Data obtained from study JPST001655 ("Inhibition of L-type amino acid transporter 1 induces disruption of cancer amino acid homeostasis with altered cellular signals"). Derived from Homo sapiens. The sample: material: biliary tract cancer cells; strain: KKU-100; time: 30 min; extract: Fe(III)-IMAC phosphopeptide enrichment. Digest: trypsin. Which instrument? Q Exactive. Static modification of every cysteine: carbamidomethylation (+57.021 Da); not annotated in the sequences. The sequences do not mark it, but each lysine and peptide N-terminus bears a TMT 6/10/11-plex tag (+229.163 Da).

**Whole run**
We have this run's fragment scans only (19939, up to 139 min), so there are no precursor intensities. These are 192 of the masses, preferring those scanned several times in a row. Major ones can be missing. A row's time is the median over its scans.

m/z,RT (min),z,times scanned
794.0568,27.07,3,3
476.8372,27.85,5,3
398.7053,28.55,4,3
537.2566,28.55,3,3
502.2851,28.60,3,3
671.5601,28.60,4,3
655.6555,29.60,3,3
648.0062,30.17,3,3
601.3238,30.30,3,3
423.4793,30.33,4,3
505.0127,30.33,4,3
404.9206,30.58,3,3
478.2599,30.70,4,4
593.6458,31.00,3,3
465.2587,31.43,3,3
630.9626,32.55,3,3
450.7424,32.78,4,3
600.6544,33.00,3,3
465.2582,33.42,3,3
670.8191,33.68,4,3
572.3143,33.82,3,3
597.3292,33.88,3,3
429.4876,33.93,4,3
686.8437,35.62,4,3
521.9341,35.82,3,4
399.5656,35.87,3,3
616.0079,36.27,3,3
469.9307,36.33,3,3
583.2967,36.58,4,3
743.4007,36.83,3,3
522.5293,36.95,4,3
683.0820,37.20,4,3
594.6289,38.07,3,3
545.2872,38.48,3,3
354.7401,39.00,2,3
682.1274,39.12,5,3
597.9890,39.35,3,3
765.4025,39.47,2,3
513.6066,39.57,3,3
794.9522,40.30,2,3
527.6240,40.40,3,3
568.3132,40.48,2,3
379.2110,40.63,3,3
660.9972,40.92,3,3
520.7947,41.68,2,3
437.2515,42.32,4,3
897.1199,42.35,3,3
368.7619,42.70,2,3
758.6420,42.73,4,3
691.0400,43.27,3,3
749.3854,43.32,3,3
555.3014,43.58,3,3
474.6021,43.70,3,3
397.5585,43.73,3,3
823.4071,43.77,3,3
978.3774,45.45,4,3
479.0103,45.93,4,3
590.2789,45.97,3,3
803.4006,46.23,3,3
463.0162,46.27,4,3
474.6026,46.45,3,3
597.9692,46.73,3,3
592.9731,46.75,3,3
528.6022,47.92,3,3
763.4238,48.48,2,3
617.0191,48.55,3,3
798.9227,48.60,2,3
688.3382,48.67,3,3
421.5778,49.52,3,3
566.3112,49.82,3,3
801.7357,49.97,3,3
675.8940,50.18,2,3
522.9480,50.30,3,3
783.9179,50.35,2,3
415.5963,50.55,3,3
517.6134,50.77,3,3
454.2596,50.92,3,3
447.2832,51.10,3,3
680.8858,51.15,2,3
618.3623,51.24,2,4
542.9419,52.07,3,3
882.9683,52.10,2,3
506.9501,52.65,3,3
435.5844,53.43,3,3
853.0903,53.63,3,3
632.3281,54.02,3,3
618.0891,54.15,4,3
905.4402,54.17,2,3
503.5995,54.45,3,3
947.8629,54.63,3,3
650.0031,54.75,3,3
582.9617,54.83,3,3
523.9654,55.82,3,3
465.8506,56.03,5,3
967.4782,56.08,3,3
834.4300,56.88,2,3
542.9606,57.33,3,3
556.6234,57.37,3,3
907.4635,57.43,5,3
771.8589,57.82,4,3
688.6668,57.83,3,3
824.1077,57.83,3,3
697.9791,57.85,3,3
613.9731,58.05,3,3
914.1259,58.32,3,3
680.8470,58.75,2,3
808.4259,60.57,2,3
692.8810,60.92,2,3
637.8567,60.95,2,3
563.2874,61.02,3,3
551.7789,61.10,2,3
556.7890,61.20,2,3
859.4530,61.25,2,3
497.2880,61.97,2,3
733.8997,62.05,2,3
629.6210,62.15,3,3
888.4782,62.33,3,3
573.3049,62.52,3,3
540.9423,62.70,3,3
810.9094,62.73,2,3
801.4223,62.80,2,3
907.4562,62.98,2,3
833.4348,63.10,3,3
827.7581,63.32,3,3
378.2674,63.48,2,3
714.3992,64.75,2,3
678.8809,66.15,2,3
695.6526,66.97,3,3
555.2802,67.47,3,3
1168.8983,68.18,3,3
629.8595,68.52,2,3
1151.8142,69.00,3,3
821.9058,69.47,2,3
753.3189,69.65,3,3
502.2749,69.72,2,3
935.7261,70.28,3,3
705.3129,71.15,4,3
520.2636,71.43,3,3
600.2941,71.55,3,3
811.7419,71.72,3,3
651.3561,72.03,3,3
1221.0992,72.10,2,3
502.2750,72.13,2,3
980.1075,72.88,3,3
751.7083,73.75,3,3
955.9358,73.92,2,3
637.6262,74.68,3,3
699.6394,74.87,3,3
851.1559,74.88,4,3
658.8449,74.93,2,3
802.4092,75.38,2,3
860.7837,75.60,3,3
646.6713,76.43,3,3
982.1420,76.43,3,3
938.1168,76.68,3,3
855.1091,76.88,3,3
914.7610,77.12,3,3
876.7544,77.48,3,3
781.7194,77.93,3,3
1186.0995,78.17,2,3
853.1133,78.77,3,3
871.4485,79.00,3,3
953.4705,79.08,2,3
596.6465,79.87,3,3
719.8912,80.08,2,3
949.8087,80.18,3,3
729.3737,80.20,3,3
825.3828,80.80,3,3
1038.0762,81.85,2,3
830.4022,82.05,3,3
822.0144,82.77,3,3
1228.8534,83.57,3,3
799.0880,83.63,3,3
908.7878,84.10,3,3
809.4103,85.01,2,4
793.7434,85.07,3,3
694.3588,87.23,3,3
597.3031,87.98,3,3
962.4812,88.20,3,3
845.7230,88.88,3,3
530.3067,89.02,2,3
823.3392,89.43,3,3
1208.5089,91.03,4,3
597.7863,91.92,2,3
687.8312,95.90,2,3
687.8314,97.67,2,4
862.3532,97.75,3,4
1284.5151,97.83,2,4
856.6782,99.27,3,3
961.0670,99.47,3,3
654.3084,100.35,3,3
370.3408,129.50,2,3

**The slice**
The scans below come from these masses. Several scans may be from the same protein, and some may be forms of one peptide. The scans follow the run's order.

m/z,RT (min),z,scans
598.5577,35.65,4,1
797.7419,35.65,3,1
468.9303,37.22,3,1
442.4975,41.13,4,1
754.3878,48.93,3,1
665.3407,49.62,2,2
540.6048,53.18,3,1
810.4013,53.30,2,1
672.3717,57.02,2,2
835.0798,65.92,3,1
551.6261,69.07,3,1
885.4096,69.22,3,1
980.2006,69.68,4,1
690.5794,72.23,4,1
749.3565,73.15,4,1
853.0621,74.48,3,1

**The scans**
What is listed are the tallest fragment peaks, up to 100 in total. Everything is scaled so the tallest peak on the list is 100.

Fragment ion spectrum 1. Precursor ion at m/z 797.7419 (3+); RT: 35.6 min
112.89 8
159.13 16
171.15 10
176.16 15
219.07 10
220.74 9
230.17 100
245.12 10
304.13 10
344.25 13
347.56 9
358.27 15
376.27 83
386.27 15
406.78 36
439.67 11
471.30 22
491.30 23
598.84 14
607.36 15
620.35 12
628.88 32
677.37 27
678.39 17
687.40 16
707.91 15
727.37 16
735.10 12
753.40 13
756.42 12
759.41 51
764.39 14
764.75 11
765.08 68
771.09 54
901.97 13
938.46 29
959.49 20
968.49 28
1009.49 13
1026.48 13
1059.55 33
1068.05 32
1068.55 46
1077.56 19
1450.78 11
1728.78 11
Interpretation: RKS[Phospho]EAGSGAASSSGEDK (98%)
Fragment ions:
376.27: y1+
491.30: y2+
620.35: y3+
677.37: y4+
764.39: y5+
938.46: y7+
1009.49: y8+
386.27: b1+
406.78: b3-H3PO4++
471.30: b4-H3PO4++
607.36: b8-H3PO4++
678.39: b10-H3PO4++
901.97: b15-H3PO4++
959.49: b16-H3PO4++
765.08: parent-H3PO4+++
230.17: intact tag

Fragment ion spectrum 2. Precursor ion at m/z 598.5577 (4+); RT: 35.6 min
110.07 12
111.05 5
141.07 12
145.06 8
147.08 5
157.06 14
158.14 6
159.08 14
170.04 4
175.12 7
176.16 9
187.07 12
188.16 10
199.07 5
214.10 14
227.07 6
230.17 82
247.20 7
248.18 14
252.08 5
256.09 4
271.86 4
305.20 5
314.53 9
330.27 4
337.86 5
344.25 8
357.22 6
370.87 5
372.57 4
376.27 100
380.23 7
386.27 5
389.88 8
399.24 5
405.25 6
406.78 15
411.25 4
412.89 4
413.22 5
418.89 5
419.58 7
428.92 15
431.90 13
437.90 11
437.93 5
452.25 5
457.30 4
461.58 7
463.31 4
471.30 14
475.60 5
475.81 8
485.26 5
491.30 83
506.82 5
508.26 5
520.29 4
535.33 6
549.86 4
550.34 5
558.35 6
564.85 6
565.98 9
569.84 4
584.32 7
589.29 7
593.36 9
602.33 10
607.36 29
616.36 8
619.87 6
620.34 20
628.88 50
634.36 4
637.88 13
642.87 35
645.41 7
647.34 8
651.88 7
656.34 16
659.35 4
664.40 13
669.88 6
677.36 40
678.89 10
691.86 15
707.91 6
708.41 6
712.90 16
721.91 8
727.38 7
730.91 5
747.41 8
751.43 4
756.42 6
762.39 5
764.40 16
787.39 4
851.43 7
Same neutral mass as scan 1, at another charge and at about the same time. Shared peaks include scan 1's b1+, y1+, y2+, y3+, y4+ and y5+.
Interpretation: RKS[Phospho]EAGSGAASSSGEDK (99%)
Fragment ions:
376.27: y1+
491.30: y2+
620.34: y3+
677.36: y4+
764.40: y5+
851.43: y6+
386.27: b1+
370.87: b5+++
584.32: b6++
389.88: b6+++
418.89: b7+++
656.34: b8++
437.90: b8+++
691.86: b9++
461.58: b9+++
727.38: b10++
485.26: b10+++
602.33: y3-H2O+
659.35: y4-H2O+
406.78: b3-H3PO4++
471.30: b4-H3PO4++
506.82: b5-H3PO4++
535.33: b6-H3PO4++
607.36: b8-H3PO4++
647.34: b8-H2O++
642.87: b9-H3PO4++
721.91: b11-H3PO4++
141.07: internal AS-H2O
145.06: internal GS
159.08: internal AS
187.07: internal GE
230.17: intact tag

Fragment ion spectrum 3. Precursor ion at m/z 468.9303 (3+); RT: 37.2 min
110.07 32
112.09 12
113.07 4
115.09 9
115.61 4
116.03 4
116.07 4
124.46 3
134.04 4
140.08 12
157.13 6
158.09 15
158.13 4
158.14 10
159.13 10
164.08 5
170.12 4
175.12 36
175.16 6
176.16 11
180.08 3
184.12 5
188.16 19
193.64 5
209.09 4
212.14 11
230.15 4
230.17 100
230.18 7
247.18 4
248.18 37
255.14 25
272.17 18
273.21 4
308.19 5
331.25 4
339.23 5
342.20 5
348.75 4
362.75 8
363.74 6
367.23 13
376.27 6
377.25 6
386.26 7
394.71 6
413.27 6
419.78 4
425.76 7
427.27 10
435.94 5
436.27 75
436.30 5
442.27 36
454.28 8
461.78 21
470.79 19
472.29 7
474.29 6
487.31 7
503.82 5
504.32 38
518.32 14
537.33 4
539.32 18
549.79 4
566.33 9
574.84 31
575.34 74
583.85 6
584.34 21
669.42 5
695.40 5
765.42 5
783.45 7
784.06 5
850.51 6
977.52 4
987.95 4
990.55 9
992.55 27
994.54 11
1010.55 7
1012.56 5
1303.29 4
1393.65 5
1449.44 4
Interpretation: HKES[Phospho]LPR (99%)
Fragment ions:
175.12: y1+
272.17: y2+
367.23: b1+
184.12: b1++
362.75: b2++
427.27: b3++
158.09: y1-NH3+
255.14: y2-NH3+
454.28: y4-H3PO4+
461.78: b4-H3PO4++
518.32: b5-H3PO4++
339.23: a1+
436.27: parent-H3PO4+++
110.07: imm(H)
112.09: imm(R-NH3)
230.17: intact tag

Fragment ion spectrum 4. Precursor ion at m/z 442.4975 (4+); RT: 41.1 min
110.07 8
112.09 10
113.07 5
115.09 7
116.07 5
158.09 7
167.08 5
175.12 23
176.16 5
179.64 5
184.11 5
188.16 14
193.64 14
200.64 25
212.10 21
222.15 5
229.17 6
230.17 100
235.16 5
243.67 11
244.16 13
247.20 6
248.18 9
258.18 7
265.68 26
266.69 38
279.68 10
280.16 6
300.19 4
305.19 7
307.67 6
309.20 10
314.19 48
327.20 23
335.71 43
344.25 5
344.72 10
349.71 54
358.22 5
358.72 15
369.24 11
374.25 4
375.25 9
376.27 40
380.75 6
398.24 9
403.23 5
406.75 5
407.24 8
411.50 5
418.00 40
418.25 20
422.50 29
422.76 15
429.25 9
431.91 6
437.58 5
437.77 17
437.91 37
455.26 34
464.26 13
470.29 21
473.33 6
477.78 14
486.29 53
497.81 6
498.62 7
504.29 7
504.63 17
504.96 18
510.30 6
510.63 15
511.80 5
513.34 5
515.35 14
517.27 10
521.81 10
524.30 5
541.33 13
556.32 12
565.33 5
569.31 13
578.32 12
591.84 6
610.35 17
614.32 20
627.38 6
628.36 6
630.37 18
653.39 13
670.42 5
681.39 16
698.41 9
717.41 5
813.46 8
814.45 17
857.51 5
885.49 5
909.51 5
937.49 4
Interpretation: RTAS[Phospho]APNLDRK (99%)
Fragment ions:
376.27: y1+
266.69: y2++
380.75: y4++
437.77: y5++
486.29: y6++
521.81: y7++
193.64: b1++
244.16: b2++
279.68: b3++
515.35: y2-NH3+
258.18: y2-NH3++
630.37: y3-NH3+
857.51: y5-NH3+
429.25: y5-NH3++
477.78: y6-NH3++
556.32: y8-H3PO4++
591.84: y9-H3PO4++
470.29: b2-NH3+
235.16: b2-H2O++
541.33: b3-NH3+
627.38: b4-H3PO4+
314.19: b4-H3PO4++
698.41: b5-H3PO4+
349.71: b5-H3PO4++
398.24: b6-H3PO4++
909.51: b7-H3PO4+
455.26: b7-H3PO4++
511.80: b8-H3PO4++
569.31: b9-H3PO4++
418.00: parent-H3PO4++++
112.09: imm(R-NH3)
230.17: intact tag
418.25: parent-H3PO4++++ isotope

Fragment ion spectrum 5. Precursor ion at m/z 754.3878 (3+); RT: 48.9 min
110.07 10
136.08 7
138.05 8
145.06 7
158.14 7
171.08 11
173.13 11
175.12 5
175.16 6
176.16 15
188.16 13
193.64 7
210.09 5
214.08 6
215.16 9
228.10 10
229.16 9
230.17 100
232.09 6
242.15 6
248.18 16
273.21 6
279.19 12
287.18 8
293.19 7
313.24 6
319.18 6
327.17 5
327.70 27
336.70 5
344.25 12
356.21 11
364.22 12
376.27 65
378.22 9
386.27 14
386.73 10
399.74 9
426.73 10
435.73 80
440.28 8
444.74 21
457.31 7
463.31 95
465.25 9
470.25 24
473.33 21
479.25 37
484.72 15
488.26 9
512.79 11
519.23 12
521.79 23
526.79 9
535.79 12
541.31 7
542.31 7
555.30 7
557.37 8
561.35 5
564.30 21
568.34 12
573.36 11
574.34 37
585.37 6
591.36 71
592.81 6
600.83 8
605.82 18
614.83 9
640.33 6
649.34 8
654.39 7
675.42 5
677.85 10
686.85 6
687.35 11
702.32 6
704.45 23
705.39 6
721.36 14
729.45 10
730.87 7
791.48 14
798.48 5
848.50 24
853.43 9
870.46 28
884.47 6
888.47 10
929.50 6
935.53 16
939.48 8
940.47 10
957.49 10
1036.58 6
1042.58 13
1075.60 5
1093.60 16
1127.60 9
Interpretation: RAQS[Phospho]TDSLGTSGSLQSK (80%) / RAQST[Phospho]DSLGTSGSLQSK (15%)
These differ only in where the modification sits.
Fragment ions (top candidate):
376.27: y1+
463.31: y2+
591.36: y3+
704.45: y4+
791.48: y5+
848.50: y6+
935.53: y7+
1036.58: y8+
1093.60: y9+
386.27: b1+
193.64: b1++
457.31: b2+
229.16: b2++
585.37: b3+
293.19: b3++
484.72: b6++
573.36: y3-H2O+
574.34: y3-NH3+
287.18: y3-H2O++
1075.60: y9-H2O+
440.28: b2-NH3+
568.34: b3-NH3+
654.39: b4-H3PO4+
327.70: b4-H3PO4++
378.22: b5-H3PO4++
870.46: b6-H3PO4+
435.73: b6-H3PO4++
957.49: b7-H3PO4+
479.25: b7-H3PO4++
519.23: b7-H2O++
535.79: b8-H3PO4++
1127.60: b9-H3PO4+
564.30: b9-H3PO4++
614.83: b10-H3PO4++
686.85: b12-H3PO4++
557.37: a3+
145.06: internal SG
214.08: internal SGS-H2O
232.09: internal SGS
242.15: internal LQ
230.17: intact tag

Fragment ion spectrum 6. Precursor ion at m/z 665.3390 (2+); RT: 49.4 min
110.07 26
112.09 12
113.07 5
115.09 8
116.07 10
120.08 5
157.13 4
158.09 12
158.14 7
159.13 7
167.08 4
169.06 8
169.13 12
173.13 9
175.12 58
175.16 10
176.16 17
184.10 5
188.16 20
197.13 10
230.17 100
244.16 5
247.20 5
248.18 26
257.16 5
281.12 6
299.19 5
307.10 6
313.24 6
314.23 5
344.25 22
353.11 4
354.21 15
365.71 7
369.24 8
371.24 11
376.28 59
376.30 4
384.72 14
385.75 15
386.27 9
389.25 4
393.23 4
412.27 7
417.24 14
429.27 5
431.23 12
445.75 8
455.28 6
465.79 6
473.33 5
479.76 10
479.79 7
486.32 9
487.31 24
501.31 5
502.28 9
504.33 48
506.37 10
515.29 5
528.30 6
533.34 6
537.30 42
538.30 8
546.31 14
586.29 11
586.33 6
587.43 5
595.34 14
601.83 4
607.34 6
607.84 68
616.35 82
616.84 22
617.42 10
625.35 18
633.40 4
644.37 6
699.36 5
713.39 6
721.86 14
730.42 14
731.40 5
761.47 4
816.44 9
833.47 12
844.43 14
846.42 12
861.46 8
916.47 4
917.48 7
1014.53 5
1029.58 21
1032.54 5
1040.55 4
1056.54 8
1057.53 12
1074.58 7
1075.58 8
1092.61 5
Interpretation: RFQS[Phospho]MPVR (99%)
Fragment ions:
175.12: y1+
371.24: y3+
502.28: y4+
386.27: b1+
533.34: b2+
158.09: y1-NH3+
257.16: y2-NH3+
354.21: y3-NH3+
699.36: y6-H3PO4+
846.42: y7-H3PO4+
644.37: b3-NH3+
730.42: b4-H3PO4+
365.71: b4-H3PO4++
861.46: b5-H3PO4+
431.23: b5-H3PO4++
479.76: b6-H3PO4++
633.40: a3+
616.35: parent-H3PO4++
112.09: imm(R-NH3)
120.08: imm(F)
230.17: intact tag

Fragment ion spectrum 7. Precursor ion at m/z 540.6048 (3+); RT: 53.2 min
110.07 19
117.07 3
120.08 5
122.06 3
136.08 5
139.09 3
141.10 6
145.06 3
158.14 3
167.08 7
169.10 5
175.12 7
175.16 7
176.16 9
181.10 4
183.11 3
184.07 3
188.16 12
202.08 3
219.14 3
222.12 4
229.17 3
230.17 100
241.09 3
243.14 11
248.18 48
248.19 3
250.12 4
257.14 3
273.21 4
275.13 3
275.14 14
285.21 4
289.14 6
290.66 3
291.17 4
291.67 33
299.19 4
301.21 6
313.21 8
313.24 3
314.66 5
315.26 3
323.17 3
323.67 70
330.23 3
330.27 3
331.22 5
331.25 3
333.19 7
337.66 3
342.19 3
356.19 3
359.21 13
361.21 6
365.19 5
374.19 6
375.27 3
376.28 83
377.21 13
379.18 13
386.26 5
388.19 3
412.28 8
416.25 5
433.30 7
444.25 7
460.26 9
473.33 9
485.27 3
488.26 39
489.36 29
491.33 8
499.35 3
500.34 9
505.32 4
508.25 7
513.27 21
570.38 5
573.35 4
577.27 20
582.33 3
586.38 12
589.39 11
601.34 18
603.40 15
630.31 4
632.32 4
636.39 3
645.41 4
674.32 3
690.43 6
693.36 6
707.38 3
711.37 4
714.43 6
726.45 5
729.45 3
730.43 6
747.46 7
Interpretation: M[Oxidation]MS[Phospho]PTGSNLK (99%)
Fragment ions:
376.28: y1+
489.36: y2+
603.40: y3+
690.43: y4+
747.46: y5+
377.21: b1+
508.25: b2+
586.38: y3-NH3+
729.45: y5-H2O+
730.43: y5-NH3+
444.25: b2-CH4SO+
577.27: b3-H3PO4+
674.32: b4-H3PO4+
230.17: intact tag

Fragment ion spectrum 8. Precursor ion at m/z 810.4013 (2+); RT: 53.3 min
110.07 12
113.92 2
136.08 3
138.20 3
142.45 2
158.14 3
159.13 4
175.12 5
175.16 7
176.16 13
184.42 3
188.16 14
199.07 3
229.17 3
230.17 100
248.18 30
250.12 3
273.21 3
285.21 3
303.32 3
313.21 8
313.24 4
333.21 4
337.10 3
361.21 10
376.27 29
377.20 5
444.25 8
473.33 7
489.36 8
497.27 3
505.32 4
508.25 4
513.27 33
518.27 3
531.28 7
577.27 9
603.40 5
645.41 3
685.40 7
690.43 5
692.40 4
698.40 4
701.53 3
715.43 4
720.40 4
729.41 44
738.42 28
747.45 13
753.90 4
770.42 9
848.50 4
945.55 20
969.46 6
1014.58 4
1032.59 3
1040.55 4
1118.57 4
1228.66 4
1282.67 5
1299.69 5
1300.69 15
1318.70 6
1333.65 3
Same neutral mass as scan 7, in a different charge state and at about the same time. Shared peaks include that scan's b1+, b2+, y1+, y2+, y3+, y4+ and y5+.
Interpretation: M[Oxidation]MS[Phospho]PTGSNLK (60%) / MM[Oxidation]S[Phospho]PTGSNLK (35%)
These differ only in where the modification sits.
Fragment ions (top candidate):
376.27: y1+
489.36: y2+
603.40: y3+
690.43: y4+
747.45: y5+
848.50: y6+
945.55: y7+
377.20: b1+
508.25: b2+
1014.58: y8-H3PO4+
444.25: b2-CH4SO+
577.27: b3-H3PO4+
230.17: intact tag

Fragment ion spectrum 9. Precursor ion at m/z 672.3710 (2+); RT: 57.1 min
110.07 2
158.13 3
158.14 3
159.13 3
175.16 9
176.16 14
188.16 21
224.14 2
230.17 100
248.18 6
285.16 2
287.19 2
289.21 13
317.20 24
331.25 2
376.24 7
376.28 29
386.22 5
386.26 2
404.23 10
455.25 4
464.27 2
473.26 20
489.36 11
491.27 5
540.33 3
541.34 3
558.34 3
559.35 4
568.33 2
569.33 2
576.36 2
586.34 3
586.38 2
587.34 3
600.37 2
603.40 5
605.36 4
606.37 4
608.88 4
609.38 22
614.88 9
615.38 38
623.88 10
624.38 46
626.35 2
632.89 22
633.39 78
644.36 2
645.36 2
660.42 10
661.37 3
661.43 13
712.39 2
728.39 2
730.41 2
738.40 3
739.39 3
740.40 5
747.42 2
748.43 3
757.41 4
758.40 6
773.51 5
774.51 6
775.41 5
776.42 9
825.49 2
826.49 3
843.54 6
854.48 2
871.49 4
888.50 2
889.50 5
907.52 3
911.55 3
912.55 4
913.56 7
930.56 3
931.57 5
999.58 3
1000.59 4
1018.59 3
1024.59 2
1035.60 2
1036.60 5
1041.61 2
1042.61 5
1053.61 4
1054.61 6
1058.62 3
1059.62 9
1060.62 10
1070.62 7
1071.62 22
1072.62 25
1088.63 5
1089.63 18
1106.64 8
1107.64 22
Interpretation: SSS[Phospho]LGNLK (95%)
Fragment ions:
376.28: y1+
489.36: y2+
603.40: y3+
660.42: y4+
773.51: y5+
317.20: b1+
404.23: b2+
586.38: y3-NH3+
386.22: b2-H2O+
473.26: b3-H3PO4+
586.34: b4-H3PO4+
757.41: b6-H3PO4+
289.21: a1+
376.24: a2+
230.17: intact tag

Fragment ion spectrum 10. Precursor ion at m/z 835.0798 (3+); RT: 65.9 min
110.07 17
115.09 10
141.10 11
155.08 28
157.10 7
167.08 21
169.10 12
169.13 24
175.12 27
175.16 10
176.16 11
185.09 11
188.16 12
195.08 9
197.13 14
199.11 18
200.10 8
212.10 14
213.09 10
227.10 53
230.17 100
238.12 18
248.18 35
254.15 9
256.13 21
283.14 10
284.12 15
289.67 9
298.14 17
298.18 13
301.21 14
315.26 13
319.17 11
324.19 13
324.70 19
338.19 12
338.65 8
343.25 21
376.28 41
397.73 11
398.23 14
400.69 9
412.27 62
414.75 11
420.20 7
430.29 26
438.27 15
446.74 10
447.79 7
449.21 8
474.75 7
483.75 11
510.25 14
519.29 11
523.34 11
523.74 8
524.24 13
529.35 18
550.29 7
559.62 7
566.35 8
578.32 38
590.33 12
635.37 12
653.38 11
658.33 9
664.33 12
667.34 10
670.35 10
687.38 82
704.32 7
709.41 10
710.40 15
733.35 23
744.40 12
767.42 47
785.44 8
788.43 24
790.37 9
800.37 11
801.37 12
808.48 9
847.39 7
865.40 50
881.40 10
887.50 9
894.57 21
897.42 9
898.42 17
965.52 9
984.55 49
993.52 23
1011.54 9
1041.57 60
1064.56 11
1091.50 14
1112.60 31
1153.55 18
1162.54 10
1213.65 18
Interpretation: LS[Phospho]PGSGGPEAQTAGPVTPASISGR (90%)
Fragment ions:
175.12: y1+
319.17: y3+
519.29: y5+
590.33: y6+
687.38: y7+
788.43: y8+
887.50: y9+
984.55: y10+
1041.57: y11+
1112.60: y12+
1213.65: y13+
343.25: b1+
510.25: b2+
664.33: b4+
865.40: b7+
1091.50: b9+
1162.54: b10+
670.35: y7-NH3+
412.27: b2-H3PO4+
566.35: b4-H3PO4+
653.38: b5-H3PO4+
733.35: b5-H2O+
710.40: b6-H3PO4+
790.37: b6-H2O+
767.42: b7-H3PO4+
847.39: b7-H2O+
993.52: b9-H3PO4+
1064.56: b10-H3PO4+
315.26: a1+
212.10: internal GGP
238.12: internal PAS-H2O
254.15: internal GPV
256.13: internal PAS
284.12: internal GPE
298.14: internal PEA
298.18: internal PVT
230.17: intact tag

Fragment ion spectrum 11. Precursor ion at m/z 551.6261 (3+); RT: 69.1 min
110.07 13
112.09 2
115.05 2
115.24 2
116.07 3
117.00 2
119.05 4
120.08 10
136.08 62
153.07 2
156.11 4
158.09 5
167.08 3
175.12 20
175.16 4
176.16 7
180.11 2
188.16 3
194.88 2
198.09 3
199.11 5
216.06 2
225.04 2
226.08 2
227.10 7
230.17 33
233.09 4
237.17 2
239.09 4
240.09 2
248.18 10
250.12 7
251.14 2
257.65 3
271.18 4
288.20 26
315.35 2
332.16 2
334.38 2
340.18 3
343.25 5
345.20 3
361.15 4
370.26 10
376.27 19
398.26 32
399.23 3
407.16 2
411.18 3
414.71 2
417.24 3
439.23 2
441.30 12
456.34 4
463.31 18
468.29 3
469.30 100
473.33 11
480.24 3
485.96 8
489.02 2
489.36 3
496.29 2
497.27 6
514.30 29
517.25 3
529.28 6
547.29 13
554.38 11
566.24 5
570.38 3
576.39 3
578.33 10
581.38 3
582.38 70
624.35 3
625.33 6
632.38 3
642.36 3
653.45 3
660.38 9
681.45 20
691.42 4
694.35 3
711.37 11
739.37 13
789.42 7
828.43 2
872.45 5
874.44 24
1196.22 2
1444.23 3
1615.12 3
Interpretation: PAALVYS[Phospho]QPEIR (99%)
Fragment ions:
175.12: y1+
288.20: y2+
417.24: y3+
514.30: y4+
257.65: y4++
642.36: y5+
398.26: b2+
469.30: b3+
582.38: b4+
681.45: b5+
158.09: y1-NH3+
271.18: y2-NH3+
399.23: y3-H2O+
496.29: y4-H2O+
497.27: y4-NH3+
624.35: y5-H2O+
625.33: y5-NH3+
711.37: y6-H3PO4+
874.44: y7-H3PO4+
370.26: a2+
441.30: a3+
554.38: a4+
653.45: a5+
199.11: internal PE-CO
227.10: internal PE
340.18: internal PEI
112.09: imm(R-NH3)
136.08: imm(Y)
230.17: intact tag

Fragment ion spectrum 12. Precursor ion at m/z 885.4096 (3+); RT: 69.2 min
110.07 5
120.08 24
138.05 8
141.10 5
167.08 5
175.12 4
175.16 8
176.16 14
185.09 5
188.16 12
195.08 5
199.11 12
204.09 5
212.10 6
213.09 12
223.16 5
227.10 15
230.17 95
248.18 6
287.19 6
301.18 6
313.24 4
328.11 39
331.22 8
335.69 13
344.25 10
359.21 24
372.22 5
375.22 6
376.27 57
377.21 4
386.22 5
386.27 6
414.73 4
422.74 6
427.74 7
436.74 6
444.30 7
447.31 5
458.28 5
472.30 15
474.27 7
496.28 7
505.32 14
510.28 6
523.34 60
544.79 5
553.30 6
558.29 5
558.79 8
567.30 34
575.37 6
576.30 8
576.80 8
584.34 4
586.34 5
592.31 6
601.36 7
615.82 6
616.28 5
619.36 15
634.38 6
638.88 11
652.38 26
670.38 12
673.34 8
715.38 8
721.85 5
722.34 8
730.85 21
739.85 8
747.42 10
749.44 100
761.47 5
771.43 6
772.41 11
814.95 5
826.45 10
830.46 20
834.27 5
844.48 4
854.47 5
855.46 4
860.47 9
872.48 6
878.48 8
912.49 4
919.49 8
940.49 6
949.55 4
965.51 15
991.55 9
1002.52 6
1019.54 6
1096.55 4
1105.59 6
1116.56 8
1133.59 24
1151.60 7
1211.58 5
Interpretation: RSQS[Phospho]TTFNPDDMSEPEFK (95%)
Fragment ions:
376.27: y1+
523.34: y2+
652.38: y3+
749.44: y4+
375.22: y4++
878.48: y5+
965.51: y6+
1096.55: y7+
1211.58: y8+
386.27: b1+
601.36: b3+
301.18: b3++
616.28: b8++
634.38: y3-H2O+
860.47: y5-H2O+
584.34: b3-NH3+
670.38: b4-H3PO4+
335.69: b4-H3PO4++
771.43: b5-H3PO4+
386.22: b5-H3PO4++
872.48: b6-H3PO4+
436.74: b6-H3PO4++
1019.54: b7-H3PO4+
510.28: b7-H3PO4++
1133.59: b8-H3PO4+
567.30: b8-H3PO4++
615.82: b9-H3PO4++
673.34: b10-H3PO4++
730.85: b11-H3PO4++
185.09: internal PD-CO
199.11: internal EP-CO
212.10: internal NP
213.09: internal PD
227.10: internal EP
328.11: internal PDD
120.08: imm(F)
230.17: intact tag

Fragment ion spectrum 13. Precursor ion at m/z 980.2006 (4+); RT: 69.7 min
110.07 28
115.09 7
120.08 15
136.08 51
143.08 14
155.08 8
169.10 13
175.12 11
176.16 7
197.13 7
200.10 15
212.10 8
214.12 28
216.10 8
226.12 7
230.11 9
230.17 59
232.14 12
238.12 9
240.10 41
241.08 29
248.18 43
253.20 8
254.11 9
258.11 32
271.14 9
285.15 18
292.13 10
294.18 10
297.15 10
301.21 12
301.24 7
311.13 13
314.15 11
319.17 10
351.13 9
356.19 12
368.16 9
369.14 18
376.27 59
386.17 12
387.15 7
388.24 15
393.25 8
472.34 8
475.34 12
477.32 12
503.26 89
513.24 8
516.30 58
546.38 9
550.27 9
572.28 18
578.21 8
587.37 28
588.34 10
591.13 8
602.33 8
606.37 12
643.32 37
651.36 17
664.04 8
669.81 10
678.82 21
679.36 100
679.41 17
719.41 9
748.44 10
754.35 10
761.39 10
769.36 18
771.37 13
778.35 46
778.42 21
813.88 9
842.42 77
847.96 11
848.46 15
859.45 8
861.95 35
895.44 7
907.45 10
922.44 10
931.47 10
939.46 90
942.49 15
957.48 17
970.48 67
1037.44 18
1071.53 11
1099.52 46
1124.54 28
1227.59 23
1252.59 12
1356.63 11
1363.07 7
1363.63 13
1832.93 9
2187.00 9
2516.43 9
Interpretation: ASQYYQEQEQAAAAAAAASTQAQQGQPAQAS[Phospho]PSSGR (99%)
Fragment ions:
175.12: y1+
232.14: y2+
319.17: y3+
503.26: y5+
1037.44: y10+
301.21: b1+
388.24: b2+
516.30: b3+
679.36: b4+
842.42: b5+
970.48: b6+
1099.52: b7+
1227.59: b8+
1356.63: b9+
572.28: y6-H3PO4+
643.32: y7-H3PO4+
771.37: y8-H3PO4+
939.46: y10-H3PO4+
1124.54: y12-H3PO4+
1252.59: y13-H3PO4+
651.36: a4+
1071.53: a7+
115.09: internal AA-CO
143.08: internal AA
169.10: internal PA
200.10: internal QA
212.10: internal TQ-H2O
214.12: internal AAA
216.10: internal SQ
226.12: internal QP
230.11: internal TQ
240.10: internal QE-H2O
258.11: internal QE
271.14: internal QAA
285.15: internal AAAA
292.13: internal QY
297.15: internal QPA
314.15: internal QQG
368.16: internal QEQ-H2O
369.14: internal EQE-H2O
386.17: internal QEQ
387.15: internal EQE
136.08: imm(Y)
230.17: intact tag

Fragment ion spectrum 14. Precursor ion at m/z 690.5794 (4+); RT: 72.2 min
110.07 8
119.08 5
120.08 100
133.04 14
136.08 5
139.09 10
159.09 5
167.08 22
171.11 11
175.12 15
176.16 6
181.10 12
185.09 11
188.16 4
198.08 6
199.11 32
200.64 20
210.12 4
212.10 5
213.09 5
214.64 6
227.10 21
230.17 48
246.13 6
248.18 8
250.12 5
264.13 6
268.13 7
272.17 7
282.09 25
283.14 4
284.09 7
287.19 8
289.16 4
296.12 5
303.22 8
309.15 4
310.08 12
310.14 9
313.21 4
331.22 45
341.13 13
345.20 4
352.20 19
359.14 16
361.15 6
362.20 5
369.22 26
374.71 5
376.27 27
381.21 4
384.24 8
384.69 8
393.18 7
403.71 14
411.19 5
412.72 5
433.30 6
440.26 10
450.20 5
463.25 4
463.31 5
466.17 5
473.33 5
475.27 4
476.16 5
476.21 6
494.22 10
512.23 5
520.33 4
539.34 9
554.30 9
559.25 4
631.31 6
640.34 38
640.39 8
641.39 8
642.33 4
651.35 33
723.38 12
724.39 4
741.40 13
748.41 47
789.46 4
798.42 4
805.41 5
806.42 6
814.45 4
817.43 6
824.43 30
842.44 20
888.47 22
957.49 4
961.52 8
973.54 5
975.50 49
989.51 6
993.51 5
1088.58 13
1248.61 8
Interpretation: TPPDTTFPEPTCLSAS[Phospho]PPNAPPR (99%)
Fragment ions:
175.12: y1+
272.17: y2+
369.22: y3+
440.26: y4+
554.30: y5+
651.35: y6+
748.41: y7+
374.71: y7++
331.22: b1+
640.34: b4+
741.40: b5+
842.44: b6+
989.51: b7+
352.20: y3-NH3+
817.43: y8-H3PO4+
888.47: y9-H3PO4+
975.50: y10-H3PO4+
1088.58: y11-H3PO4+
1248.61: y12-H3PO4+
723.38: b5-H2O+
824.43: b6-H2O+
303.22: a1+
814.45: a6+
961.52: a7+
171.11: internal PT-CO
181.10: internal PT-H2O
185.09: internal PD-CO
199.11: internal PT
212.10: internal PN
213.09: internal PD
227.10: internal PE
283.14: internal PNA
309.15: internal PPN
310.14: internal PPD
341.13: internal PTC-H2O
359.14: internal PTC
361.15: internal CLS
411.19: internal PPDT
512.23: internal PPDTT
559.25: internal PTCLS
120.08: imm(F)
133.04: imm(C(cam))
230.17: intact tag

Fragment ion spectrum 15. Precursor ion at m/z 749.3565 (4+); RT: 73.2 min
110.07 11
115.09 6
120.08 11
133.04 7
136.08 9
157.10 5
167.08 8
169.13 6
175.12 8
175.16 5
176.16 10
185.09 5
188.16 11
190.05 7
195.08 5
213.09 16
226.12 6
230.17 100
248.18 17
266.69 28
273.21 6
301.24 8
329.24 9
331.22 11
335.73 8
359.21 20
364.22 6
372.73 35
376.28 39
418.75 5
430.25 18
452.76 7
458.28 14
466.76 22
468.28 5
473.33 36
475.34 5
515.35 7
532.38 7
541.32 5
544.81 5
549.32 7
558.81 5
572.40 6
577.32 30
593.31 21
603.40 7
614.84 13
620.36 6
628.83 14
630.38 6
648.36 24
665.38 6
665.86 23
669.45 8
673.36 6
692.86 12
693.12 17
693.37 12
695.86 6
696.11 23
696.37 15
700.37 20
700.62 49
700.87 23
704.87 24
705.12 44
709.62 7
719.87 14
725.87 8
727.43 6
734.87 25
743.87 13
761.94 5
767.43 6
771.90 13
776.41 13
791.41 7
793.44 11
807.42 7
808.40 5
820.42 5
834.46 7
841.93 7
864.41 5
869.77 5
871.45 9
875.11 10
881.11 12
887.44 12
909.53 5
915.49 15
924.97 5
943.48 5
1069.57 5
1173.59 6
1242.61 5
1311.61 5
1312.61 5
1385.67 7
Interpretation: EAFAQRPSS[Phospho]APDLMCLS[Phospho]PDRK (90%) / EAFAQRPS[Phospho]SAPDLMCLS[Phospho]PDRK (10%)
These differ only in where the modification sits.
Fragment ions (top candidate):
376.28: y1+
532.38: y2+
266.69: y2++
372.73: y4++
359.21: b1+
430.25: b2+
577.32: b3+
648.36: b4+
776.41: b5+
466.76: b6++
558.81: b8++
515.35: y2-NH3+
630.38: y3-NH3+
727.43: y4-NH3+
364.22: y4-NH3++
665.86: y9-H3PO4++
771.90: y11-H3PO4++
807.42: y12-H3PO4++
915.49: b6-NH3+
593.31: b9-H3PO4++
628.83: b10-H3PO4++
734.87: b12-H3PO4++
791.41: b13-H3PO4++
331.22: a1+
549.32: a3+
620.36: a4+
120.08: imm(F)
133.04: imm(C(cam))
230.17: intact tag

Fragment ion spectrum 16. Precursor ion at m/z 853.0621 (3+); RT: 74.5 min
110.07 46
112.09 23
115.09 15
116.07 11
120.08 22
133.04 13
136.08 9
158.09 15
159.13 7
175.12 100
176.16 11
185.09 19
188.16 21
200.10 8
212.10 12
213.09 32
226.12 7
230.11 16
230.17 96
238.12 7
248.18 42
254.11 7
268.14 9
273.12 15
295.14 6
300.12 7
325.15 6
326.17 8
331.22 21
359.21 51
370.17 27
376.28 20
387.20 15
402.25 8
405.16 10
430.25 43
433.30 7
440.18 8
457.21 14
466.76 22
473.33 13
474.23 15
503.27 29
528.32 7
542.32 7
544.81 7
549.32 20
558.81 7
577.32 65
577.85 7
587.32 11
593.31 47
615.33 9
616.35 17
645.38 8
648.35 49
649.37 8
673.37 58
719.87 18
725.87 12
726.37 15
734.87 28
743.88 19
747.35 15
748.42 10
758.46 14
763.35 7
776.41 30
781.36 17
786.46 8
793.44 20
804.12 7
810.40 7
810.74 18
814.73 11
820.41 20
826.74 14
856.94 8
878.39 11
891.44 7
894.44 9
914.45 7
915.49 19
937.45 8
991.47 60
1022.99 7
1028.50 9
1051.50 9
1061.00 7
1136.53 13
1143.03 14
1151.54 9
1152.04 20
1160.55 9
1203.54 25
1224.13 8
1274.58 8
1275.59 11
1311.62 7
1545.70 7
Compared with scan 15, the neutral mass is about 437.23 Da lighter. Recurring here: scan 15's b1+, b2+, b3+, b4+, b5+, b6++ and b8++.
Interpretation: EAFAQRPSS[Phospho]APDLMCLSPDR (90%) / EAFAQRPS[Phospho]SAPDLMCLSPDR (5%)
These differ only in where the modification sits.
Fragment ions (top candidate):
175.12: y1+
387.20: y3+
474.23: y4+
587.32: y5+
747.35: y6+
878.39: y7+
991.47: y8+
1203.54: y10+
1274.58: y11+
359.21: b1+
430.25: b2+
577.32: b3+
648.35: b4+
776.41: b5+
466.76: b6++
558.81: b8++
158.09: y1-NH3+
273.12: y2-NH3+
370.17: y3-NH3+
457.21: y4-NH3+
915.49: b6-NH3+
593.31: b9-H3PO4++
734.87: b12-H3PO4++
856.94: b14-H3PO4++
331.22: a1+
402.25: a2+
549.32: a3+
748.42: a5+
820.41: parent-H3PO4+++
185.09: internal PS
200.10: internal AQ
213.09: internal PD
300.12: internal SPD
326.17: internal PDL
405.16: internal LMC
112.09: imm(R-NH3)
120.08: imm(F)
133.04: imm(C(cam))
230.17: intact tag
1275.59: y11+ isotope

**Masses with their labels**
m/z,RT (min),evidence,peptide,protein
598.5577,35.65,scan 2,RKS[Phospho]EAGSGAASSSGEDK,CDC25B
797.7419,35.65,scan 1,RKS[Phospho]EAGSGAASSSGEDK,CDC25B
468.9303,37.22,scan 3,HKES[Phospho]LPR,PCNT
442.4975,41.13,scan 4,RTAS[Phospho]APNLDRK,PPFIBP1
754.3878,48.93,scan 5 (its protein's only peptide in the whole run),RAQS[Phospho]TDSLGTSGSLQSK (site uncertain),RABEP1 (rests on one peptide)
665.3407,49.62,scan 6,RFQS[Phospho]MPVR,CDC25B
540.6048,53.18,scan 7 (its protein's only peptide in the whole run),M[Oxidation]MS[Phospho]PTGSNLK,ZFYVE16 (rests on one peptide)
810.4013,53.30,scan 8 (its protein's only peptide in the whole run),M[Oxidation]MS[Phospho]PTGSNLK (site uncertain),ZFYVE16 (rests on one peptide)
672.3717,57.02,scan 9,SSS[Phospho]LGNLK,PPFIBP1 (or a close relative)
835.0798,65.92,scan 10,LS[Phospho]PGSGGPEAQTAGPVTPASISGR,PCNT
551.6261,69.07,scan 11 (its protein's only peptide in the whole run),PAALVYS[Phospho]QPEIR,PTPN21 (rests on one peptide)
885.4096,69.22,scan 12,RSQS[Phospho]TTFNPDDMSEPEFK,PPFIBP1 (or a close relative)
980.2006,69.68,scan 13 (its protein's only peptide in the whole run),ASQYYQEQEQAAAAAAAASTQAQQGQPAQAS[Phospho]PSSGR,MINDY2 (rests on one peptide)
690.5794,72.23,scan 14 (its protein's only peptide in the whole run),TPPDTTFPEPTCLSAS[Phospho]PPNAPPR,ARHGAP10 (rests on one peptide)
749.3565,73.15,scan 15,EAFAQRPSS[Phospho]APDLMCLS[Phospho]PDRK (site uncertain),CDC25B
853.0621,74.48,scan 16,EAFAQRPSS[Phospho]APDLMCLSPDR (site uncertain),CDC25B

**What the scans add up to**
- Scans 1, 2, 6, 15 and 16: 4 peptides of M-phase inducer phosphatase 2 (CDC25B, P30305). These scans cover residues 148-155, 176-192 and 222-242 of its 580 residues.
- Scans 3 and 10: 2 peptides of Pericentrin (PCNT, O95613). These scans cover residues 586-592 and 2351-2374 of its 3336 residues.
- Scans 4, 9 and 12: 3 peptides of Isoform 2 of Liprin-beta-1 (PPFIBP1, Q86W92-2). These scans cover residues 447-454, 520-530 and 592-609 of its 1005 residues. 2 of the peptides could also come from a close relative.